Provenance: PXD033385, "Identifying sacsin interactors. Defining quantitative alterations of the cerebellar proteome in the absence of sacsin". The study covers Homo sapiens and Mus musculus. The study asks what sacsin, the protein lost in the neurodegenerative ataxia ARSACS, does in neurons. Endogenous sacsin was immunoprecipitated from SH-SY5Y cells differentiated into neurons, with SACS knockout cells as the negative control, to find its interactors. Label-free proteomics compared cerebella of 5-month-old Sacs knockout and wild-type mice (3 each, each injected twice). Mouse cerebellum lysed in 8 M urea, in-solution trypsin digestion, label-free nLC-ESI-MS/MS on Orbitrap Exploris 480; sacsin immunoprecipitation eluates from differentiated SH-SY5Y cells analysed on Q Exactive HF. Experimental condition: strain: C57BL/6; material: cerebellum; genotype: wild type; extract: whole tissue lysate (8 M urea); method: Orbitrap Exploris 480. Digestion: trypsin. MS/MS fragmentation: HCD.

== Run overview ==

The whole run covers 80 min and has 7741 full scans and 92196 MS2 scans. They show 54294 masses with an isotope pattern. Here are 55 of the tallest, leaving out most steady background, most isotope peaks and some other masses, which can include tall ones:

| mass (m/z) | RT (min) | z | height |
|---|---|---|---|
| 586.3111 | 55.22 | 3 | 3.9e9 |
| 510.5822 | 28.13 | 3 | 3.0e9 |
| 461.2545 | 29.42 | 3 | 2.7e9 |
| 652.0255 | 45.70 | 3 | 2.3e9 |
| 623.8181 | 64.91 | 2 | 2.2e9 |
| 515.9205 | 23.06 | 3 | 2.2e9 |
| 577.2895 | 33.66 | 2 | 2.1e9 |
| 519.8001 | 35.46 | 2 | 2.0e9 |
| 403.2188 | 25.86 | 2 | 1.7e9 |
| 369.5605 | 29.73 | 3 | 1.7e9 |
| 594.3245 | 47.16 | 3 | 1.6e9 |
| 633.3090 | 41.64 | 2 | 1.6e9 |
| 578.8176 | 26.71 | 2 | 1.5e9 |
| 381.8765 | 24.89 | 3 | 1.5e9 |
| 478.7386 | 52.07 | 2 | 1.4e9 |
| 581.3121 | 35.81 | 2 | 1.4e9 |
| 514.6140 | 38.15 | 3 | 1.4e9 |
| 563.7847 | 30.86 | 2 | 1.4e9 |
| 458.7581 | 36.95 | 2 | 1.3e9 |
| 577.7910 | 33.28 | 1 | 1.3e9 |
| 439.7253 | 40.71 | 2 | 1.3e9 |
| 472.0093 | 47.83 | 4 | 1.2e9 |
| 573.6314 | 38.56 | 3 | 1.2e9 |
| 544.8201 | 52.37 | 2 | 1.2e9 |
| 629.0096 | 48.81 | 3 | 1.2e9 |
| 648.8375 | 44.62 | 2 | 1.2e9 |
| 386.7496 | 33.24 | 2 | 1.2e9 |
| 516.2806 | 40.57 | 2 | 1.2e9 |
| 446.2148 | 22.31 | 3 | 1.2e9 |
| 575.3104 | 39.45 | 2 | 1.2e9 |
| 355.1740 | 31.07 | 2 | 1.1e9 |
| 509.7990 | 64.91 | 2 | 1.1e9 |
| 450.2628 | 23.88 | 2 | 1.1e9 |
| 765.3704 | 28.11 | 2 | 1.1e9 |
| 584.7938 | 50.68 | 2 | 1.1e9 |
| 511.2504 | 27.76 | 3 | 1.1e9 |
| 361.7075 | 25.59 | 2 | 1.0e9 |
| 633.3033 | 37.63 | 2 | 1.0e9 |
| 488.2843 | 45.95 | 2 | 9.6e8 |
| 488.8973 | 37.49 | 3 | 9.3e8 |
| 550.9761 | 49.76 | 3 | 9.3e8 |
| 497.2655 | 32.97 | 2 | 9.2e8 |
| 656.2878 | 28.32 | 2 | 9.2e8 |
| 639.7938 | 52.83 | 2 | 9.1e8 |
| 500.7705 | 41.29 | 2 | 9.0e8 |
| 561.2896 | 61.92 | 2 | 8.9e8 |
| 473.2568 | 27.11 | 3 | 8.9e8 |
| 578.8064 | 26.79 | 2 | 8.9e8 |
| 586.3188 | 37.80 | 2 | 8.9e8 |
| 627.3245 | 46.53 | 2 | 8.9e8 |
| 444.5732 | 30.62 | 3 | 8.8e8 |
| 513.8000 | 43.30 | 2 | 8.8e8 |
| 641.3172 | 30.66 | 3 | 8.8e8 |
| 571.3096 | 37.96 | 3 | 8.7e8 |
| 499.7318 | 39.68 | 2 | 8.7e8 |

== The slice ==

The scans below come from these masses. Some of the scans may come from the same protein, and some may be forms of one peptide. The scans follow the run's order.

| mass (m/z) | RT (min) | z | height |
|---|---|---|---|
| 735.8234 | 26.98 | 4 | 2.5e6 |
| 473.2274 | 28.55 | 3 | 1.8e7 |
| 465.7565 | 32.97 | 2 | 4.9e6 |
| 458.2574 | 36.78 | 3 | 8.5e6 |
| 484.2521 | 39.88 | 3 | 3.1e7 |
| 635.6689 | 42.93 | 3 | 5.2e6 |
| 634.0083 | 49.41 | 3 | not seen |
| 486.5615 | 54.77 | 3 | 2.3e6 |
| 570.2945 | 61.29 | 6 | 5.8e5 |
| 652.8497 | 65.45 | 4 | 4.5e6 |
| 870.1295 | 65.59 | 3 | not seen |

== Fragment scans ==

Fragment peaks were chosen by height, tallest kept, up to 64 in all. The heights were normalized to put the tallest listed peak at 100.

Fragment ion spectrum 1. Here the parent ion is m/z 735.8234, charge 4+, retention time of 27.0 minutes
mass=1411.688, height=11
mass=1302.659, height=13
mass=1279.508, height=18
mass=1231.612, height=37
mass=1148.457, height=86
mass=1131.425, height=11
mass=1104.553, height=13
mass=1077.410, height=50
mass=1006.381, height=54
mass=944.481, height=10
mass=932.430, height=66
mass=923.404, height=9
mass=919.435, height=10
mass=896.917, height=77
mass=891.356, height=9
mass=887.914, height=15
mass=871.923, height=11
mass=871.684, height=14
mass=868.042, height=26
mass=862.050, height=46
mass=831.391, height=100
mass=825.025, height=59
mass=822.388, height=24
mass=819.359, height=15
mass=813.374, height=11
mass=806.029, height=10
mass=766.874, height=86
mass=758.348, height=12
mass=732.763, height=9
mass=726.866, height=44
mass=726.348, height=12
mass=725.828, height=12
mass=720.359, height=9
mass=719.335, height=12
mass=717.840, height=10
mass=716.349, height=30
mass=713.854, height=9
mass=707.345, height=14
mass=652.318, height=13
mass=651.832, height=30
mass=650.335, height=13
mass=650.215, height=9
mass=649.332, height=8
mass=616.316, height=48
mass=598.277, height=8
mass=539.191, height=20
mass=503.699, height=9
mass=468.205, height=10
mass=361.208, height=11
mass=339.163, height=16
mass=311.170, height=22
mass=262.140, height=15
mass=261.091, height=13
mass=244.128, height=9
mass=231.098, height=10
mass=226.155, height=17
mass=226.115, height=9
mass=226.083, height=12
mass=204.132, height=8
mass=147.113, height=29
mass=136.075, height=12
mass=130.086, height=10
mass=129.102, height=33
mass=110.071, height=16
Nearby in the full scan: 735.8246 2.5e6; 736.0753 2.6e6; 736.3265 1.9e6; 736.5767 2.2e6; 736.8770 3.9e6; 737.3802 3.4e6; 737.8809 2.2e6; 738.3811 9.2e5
Top candidate: (pyro)-QNLEGDHNDAAMETEAPKSEGKEDVDK [99%]
Protein: Heat shock 70 kDa protein 4L (Hspa4l, P48722)
Marked peaks:
mz,ion
110.071,imm(H)
129.102,y1-18
130.086,y1-17
147.113,y1
226.083,b2
226.155,internal PK
231.098,internal ET
244.128,y2-18
261.091,internal ME
262.140,y2
311.170,a3
339.163,b3
361.208,y3
468.205,b4
503.699,b9^2
598.277,y16^3
616.316,y11^2
651.832,y12^2
707.345,y13-18^2
716.349,y13^2
758.348,y14-17^2
766.874,y14^2
806.029,y22^3
822.388,y15-18^2
825.025,y23^3
831.391,y15^2
868.042,y24^3
887.914,y16-18^2
891.356,b8
896.917,y16^2
919.435,y8
932.430,y17^2
1006.381,b9
1077.410,b10
1131.425,b11-17
1148.457,b11
1231.612,y11
1279.508,b12
1302.659,y12

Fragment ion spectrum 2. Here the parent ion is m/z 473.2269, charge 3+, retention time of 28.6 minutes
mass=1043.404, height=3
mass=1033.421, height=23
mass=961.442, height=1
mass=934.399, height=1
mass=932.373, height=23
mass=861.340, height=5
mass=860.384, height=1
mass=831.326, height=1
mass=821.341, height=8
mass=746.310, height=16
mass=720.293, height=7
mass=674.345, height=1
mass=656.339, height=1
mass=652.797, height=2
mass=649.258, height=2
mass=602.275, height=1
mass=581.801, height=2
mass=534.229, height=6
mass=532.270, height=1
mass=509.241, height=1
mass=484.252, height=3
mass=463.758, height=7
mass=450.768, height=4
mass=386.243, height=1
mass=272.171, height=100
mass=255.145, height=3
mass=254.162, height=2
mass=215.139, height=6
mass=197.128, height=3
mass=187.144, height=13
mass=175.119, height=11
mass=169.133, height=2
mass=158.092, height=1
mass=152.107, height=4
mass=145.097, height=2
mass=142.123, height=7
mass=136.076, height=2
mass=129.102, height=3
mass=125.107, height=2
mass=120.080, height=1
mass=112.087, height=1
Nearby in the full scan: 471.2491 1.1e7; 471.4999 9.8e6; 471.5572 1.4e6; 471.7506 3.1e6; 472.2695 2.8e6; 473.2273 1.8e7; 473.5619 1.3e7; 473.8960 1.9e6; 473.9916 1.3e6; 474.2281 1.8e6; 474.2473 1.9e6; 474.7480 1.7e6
Top candidate: LTADFRDDPDPR [99%]
Protein: Aspartate aminotransferase, cytoplasmic (Got1, P05201)
Marked peaks:
mz,ion
112.087,imm(R-17)
120.080,imm(F)
158.092,y1-17
175.119,y1
187.144,a2
197.128,b2-18
215.139,b2
254.162,y2-18
255.145,y2-17
272.171,y2
484.252,y4
509.241,y8^2
534.229,internal DFRD
602.275,y10^2
652.797,y11^2

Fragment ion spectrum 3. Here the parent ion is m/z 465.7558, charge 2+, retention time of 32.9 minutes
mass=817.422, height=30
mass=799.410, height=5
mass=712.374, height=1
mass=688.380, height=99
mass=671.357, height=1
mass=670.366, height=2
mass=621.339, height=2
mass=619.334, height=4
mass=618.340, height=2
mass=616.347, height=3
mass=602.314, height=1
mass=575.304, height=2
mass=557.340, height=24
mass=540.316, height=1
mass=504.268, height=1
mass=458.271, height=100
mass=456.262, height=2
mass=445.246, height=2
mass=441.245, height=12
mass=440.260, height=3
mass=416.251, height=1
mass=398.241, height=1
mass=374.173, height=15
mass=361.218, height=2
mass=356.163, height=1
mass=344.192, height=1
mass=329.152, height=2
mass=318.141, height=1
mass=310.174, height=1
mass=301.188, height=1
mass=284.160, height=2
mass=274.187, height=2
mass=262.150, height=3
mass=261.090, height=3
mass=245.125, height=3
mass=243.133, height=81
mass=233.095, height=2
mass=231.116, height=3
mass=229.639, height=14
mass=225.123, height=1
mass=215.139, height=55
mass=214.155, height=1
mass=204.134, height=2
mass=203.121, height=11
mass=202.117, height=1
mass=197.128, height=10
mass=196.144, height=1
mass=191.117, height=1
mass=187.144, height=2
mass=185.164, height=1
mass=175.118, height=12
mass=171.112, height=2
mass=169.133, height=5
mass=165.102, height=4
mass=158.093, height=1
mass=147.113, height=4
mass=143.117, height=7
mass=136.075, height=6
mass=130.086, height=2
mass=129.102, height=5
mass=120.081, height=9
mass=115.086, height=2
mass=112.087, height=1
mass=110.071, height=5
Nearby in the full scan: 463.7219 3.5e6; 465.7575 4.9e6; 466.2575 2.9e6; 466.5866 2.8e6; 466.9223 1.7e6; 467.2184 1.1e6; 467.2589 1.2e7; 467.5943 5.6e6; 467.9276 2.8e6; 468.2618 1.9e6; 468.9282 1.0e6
Top candidate: LEMVPVSR [99%]
Protein: Tether containing UBX domain for GLUT4 (Aspscr1, Q8VBT9)
Marked peaks:
mz,ion
112.087,imm(R-17)
158.093,y1-17
169.133,internal VP-28
175.118,y1
197.128,internal VP
203.121,internal MV-28
215.139,a2
225.123,b2-18
229.639,y4^2
231.116,internal MV
233.095,internal EM-28
243.133,b2
245.125,y2-17
261.090,internal EM
262.150,y2
284.160,internal PVS
344.192,y3-17
356.163,b3-18
361.218,y3
374.173,b3
440.260,y4-18
441.245,y4-17
458.271,y4
540.316,y5-17
557.340,y5
670.366,y6-18
671.357,y6-17
688.380,y6
799.410,y7-18
817.422,y7

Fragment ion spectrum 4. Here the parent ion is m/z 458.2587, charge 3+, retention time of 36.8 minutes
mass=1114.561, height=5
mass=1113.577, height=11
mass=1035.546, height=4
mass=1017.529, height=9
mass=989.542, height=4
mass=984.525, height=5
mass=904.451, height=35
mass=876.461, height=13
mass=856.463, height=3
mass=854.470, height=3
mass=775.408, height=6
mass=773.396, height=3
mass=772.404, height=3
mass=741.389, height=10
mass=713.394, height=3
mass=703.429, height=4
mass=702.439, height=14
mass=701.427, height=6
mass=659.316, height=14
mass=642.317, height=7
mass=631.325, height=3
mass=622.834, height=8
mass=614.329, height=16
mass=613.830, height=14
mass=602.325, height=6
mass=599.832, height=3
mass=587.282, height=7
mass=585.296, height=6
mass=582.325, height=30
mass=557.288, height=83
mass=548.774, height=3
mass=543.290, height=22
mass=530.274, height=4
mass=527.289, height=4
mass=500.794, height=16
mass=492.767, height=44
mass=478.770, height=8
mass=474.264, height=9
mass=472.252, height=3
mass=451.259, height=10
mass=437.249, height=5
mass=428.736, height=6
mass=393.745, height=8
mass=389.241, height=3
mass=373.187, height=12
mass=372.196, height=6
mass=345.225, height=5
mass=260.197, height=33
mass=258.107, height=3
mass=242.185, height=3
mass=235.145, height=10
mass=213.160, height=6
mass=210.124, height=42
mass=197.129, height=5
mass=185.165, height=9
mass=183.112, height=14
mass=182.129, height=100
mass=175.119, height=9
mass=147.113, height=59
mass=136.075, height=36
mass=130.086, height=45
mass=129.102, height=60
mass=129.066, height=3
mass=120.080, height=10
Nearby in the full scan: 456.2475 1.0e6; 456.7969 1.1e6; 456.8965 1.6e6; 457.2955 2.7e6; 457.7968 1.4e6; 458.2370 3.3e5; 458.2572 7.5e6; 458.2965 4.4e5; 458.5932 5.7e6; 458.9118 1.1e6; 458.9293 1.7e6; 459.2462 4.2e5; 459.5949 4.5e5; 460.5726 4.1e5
Top candidate: unidentified

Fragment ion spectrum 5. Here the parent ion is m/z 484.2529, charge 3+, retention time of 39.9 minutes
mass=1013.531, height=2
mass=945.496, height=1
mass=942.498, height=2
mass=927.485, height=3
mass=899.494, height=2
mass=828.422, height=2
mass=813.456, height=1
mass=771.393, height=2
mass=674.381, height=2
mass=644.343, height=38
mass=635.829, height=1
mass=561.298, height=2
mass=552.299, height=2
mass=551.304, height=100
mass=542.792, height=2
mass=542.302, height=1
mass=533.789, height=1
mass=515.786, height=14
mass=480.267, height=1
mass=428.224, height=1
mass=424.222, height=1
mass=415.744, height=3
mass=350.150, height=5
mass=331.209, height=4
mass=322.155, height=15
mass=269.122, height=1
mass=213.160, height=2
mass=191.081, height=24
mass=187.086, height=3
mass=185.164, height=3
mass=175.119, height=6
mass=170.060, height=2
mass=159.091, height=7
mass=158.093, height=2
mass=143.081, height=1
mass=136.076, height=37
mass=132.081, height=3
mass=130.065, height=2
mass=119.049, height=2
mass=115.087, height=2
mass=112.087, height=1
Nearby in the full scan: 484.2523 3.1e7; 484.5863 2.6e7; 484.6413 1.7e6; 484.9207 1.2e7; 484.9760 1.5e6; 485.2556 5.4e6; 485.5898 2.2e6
Top candidate: YWAAERITEGVR [99%]
Protein: Secernin-1 (Scrn1, Q9CZC8)
Marked peaks:
mz,ion
112.087,imm(R-17)
115.087,internal AA-28
136.076,imm(Y)
143.081,internal AA
158.093,y1-17
159.091,imm(W)
175.119,y1
322.155,a2
331.209,y3
350.150,b2
415.744,y7^2
428.224,internal AAER
480.267,y8^2
515.786,y9^2
542.302,y10-18^2
542.792,y10-17^2
551.304,y10^2
561.298,y5
635.829,y11-17^2
644.343,y11^2
674.381,y6
813.456,y7-17
942.498,y8-17
1013.531,y9-17

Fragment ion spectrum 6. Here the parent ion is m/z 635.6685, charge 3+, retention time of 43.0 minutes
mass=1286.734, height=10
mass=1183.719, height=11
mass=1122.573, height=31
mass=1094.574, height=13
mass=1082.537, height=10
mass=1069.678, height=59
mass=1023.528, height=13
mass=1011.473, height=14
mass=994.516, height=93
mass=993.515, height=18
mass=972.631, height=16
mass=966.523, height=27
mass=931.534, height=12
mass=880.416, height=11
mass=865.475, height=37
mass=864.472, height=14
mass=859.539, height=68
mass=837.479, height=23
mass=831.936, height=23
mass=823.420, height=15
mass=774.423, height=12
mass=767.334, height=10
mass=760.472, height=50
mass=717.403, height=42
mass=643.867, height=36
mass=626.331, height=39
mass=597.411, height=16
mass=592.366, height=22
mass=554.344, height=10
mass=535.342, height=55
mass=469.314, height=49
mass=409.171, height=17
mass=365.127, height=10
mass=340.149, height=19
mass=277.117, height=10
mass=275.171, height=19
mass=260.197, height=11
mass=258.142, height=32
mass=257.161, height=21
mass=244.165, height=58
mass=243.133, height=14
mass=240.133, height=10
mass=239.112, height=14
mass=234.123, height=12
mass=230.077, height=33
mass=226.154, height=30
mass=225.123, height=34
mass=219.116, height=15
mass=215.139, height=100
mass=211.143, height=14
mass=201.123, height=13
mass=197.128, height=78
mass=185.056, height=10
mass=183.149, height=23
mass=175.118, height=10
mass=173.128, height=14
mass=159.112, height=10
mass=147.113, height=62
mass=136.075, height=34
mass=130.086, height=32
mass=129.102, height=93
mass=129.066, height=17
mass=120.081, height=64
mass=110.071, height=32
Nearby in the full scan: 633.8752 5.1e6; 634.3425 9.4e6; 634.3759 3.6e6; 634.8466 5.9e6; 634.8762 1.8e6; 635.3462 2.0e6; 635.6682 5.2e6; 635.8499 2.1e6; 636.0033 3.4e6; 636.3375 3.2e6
Top candidate: ELDNFCNPIVYKPKPK [99%]
Protein: Heat shock 70 kDa protein 4L (Hspa4l, P48722)
Marked peaks:
mz,ion
120.081,imm(F)
129.102,y1-18
130.086,y1-17
136.075,imm(Y)
147.113,y1
183.149,internal PI-28
211.143,internal PI
215.139,a2
225.123,b2-18
226.154,y2-18
230.077,internal DN
243.133,b2
244.165,y2
340.149,b3-18
365.127,internal NFC
469.314,y4
535.342,y9^2
592.366,y10^2
597.411,y5
643.867,y11^2
717.403,y12^2
760.472,y6
774.423,y13^2
823.420,y14-17^2
831.936,y14^2
859.539,y7
972.631,y8
1069.678,y9
1183.719,y10
1286.734,y11

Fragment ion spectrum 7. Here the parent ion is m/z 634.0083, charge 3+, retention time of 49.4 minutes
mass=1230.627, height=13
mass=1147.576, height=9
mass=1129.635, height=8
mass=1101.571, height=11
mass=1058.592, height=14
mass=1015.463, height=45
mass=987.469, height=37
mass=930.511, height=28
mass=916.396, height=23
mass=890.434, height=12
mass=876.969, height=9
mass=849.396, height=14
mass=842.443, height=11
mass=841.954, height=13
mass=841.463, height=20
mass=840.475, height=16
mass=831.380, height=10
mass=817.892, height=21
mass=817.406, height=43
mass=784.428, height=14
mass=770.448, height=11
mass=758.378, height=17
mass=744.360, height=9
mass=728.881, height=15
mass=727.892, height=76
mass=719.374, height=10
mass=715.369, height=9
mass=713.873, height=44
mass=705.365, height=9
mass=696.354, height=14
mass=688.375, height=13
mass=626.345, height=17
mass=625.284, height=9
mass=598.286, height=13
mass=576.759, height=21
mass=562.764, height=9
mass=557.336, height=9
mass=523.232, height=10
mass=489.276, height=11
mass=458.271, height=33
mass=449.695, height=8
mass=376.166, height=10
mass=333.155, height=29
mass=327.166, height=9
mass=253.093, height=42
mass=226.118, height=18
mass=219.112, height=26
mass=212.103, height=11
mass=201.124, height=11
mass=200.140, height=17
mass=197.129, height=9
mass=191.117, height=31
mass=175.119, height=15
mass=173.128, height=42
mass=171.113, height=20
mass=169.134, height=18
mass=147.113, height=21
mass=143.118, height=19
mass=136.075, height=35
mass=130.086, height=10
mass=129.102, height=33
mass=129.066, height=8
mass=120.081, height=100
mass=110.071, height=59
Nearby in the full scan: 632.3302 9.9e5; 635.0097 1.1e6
Relative to scan 3, the neutral mass is about 969.51 Da heavier. Recurring here: scan 3's y1, y4, y5 and y6.
Top candidate: FANLPNNAKLEMVPVSR [99%]
Protein: Tether containing UBX domain for GLUT4 (Aspscr1, Q8VBT9)
Marked peaks:
mz,ion
120.081,imm(F)
175.119,y1
191.117,a2
219.112,b2
333.155,b3
458.271,y4
557.336,y5
688.375,y6
719.374,y13-17^2
727.892,y13^2
784.428,y14^2
841.463,y15^2
876.969,y16^2
930.511,y8
1058.592,y9
1129.635,y10

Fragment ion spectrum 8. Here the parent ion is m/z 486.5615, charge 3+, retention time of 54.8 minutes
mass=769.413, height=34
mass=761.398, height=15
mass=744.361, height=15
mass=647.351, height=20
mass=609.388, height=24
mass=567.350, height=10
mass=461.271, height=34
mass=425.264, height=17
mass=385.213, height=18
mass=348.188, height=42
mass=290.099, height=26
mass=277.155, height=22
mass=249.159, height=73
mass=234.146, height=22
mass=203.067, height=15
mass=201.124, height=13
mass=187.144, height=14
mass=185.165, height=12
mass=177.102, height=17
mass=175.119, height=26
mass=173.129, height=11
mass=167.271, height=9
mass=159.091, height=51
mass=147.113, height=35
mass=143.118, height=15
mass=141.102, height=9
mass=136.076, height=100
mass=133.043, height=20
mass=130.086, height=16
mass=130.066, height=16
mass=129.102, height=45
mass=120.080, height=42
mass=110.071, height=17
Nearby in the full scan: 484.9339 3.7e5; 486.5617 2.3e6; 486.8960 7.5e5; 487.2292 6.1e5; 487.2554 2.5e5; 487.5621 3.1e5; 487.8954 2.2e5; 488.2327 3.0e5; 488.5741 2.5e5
Top candidate: YISDSMNWLNSK [99%]
Protein: Heat shock 70 kDa protein 4L (Hspa4l, P48722)
Marked peaks:
mz,ion
129.102,y1-18
130.086,y1-17
136.076,imm(Y)
147.113,y1
159.091,imm(W)
173.129,internal IS-28
201.124,internal IS
203.067,internal SD
234.146,y2
249.159,a2
277.155,b2
290.099,internal SDS
348.188,y3
461.271,y4
647.351,y5
744.361,y6-17
761.398,y6

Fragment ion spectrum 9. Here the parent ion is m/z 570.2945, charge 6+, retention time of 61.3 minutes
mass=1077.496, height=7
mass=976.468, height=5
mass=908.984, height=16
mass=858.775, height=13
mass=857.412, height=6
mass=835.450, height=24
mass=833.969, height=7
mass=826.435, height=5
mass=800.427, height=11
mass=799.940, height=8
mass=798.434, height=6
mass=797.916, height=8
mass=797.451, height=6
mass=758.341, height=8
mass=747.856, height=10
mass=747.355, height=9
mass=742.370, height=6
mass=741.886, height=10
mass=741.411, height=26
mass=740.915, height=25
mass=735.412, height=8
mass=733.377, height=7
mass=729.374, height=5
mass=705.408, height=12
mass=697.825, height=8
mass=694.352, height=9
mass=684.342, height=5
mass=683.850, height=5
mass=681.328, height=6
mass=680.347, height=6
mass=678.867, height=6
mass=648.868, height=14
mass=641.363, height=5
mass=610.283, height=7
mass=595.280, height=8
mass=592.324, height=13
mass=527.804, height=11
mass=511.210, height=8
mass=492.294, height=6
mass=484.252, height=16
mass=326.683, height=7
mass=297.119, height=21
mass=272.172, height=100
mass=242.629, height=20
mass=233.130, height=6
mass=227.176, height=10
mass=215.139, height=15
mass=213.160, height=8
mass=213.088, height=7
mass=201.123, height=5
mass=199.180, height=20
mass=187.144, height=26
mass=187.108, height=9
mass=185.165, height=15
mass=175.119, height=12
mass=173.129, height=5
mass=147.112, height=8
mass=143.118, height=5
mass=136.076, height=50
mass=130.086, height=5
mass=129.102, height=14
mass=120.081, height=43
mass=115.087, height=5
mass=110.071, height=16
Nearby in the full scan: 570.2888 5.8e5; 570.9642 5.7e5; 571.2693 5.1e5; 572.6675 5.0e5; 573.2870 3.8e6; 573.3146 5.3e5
Top candidate: VITFHKKEPFELEAFYTNLHEVPYPDPR [90%]
Protein: Heat shock 70 kDa protein 4L (Hspa4l, P48722)
Marked peaks:
mz,ion
110.071,imm(H)
120.081,imm(F)
136.076,imm(Y)
175.119,y1
185.165,a2
187.144,internal IT-28
213.088,internal PD
213.160,b2
215.139,internal IT
242.629,y4^2
272.172,y2
484.252,y4
678.867,b11^2
735.412,b12^2
799.940,b13^2
835.450,b14^2
858.775,b21^3
908.984,b15^2

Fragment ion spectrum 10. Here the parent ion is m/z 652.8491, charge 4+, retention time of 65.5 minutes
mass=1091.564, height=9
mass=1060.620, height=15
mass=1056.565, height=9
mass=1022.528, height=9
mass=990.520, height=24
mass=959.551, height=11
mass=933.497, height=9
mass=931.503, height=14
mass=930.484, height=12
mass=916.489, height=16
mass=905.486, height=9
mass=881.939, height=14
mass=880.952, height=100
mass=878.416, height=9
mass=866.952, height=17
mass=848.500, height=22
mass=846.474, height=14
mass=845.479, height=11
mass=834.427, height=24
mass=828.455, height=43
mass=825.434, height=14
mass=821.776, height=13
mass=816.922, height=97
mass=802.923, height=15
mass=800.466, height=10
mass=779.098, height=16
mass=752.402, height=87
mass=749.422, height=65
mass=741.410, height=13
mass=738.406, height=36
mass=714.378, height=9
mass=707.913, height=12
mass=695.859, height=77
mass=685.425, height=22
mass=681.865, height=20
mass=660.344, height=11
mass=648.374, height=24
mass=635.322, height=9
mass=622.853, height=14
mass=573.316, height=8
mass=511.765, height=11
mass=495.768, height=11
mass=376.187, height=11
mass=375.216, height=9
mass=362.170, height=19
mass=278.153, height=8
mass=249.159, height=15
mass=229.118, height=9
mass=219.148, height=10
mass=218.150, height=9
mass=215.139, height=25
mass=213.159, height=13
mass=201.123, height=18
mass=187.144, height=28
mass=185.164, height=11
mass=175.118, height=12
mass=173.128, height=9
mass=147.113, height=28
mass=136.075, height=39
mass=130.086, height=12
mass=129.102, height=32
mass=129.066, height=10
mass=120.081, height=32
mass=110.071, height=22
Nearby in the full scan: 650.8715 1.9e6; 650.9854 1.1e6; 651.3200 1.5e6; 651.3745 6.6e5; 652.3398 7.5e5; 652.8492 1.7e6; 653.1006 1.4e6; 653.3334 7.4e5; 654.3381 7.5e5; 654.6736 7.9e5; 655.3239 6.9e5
Top candidate: VRYLEEERPFAIEQVTGM(ox)LLAK [90%]
Protein: Heat shock 70 kDa protein 4L (Hspa4l, P48722)
Marked peaks:
mz,ion
120.081,b2-17^2
129.102,y1-18
130.086,y1-17
136.075,imm(Y)
147.113,y1
201.123,y2-17
218.150,y2
375.216,y7^2
648.374,y6
660.344,b10^2
685.425,y7-64
695.859,b11^2
749.422,y7
752.402,b12^2
816.922,b13^2
845.479,y15^2
880.952,b14^2
930.484,b15^2

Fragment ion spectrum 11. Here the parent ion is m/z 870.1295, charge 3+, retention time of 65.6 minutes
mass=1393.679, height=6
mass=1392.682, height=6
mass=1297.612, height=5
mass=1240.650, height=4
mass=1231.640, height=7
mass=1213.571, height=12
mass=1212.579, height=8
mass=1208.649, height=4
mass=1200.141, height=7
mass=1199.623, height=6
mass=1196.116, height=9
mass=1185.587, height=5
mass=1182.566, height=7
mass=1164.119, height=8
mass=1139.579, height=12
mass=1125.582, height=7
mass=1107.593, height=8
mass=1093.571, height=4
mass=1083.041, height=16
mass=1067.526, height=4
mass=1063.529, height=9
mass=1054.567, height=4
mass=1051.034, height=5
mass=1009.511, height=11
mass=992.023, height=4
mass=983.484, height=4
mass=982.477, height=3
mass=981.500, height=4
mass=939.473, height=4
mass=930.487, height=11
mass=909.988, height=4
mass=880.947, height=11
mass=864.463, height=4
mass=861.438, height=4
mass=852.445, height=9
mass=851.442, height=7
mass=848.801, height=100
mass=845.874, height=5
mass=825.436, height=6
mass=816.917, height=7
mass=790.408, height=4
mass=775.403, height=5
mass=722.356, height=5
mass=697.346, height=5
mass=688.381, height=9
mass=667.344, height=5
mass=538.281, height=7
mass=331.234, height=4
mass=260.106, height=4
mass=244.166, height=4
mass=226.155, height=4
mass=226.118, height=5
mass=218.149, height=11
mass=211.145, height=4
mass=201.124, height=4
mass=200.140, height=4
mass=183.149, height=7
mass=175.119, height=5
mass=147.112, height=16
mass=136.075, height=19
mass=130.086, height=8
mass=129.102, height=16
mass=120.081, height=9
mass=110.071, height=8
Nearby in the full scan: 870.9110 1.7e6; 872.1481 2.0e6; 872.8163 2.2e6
The same neutral mass as scan 10, in a different charge state and at about the same time. Recurring here: scan 10's b13^2, b14^2, b15^2, y1 and y2.
Top candidate: VRYLEEERPFAIEQVTGM(ox)LLAK [90%]
Protein: Heat shock 70 kDa protein 4L (Hspa4l, P48722)
Marked peaks:
mz,ion
120.081,b2-17^2
129.102,y1-18
130.086,y1-17
136.075,imm(Y)
147.112,y1
200.140,y2-18
201.124,y2-17
218.149,y2
331.234,y3
538.281,b8^2
790.408,b6
816.917,b13^2
848.801,parent-64^3
864.463,parent-17^3
880.947,b14^2
909.988,y16^2
930.487,b15^2
1009.511,b17^2
1083.041,b18^2
1139.579,b19^2
1196.116,b20^2
1231.640,b21^2

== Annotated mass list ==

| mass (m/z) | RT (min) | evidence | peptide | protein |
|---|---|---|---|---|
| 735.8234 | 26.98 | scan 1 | (pyro)-QNLEGDHNDAAMETEAPKSEGKEDVDK | Hspa4l |
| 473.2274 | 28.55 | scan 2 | LTADFRDDPDPR | Got1 |
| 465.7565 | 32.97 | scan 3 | LEMVPVSR | Aspscr1 |
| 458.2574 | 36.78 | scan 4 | unknown | - |
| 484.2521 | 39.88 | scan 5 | YWAAERITEGVR | Scrn1 |
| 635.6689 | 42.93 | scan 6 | ELDNFCNPIVYKPKPK | Hspa4l |
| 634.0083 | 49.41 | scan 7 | FANLPNNAKLEMVPVSR | Aspscr1 |
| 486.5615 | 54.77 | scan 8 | YISDSMNWLNSK | Hspa4l |
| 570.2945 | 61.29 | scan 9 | VITFHKKEPFELEAFYTNLHEVPYPDPR | Hspa4l |
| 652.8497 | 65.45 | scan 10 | VRYLEEERPFAIEQVTGM(ox)LLAK | Hspa4l |
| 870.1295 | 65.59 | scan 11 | VRYLEEERPFAIEQVTGM(ox)LLAK | Hspa4l |

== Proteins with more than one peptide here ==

- Scans 1, 6, 8, 9, 10 and 11: 5 peptides of Heat shock 70 kDa protein 4L (Hspa4l, P48722). These scans cover residues 103-124, 431-458, 501-527, 740-751 and 777-792 of its 838 residues.
- Scans 3 and 7: 2 peptides of Tether containing UBX domain for GLUT4 (Aspscr1, Q8VBT9). These scans cover residues 67-83 of its 550 residues.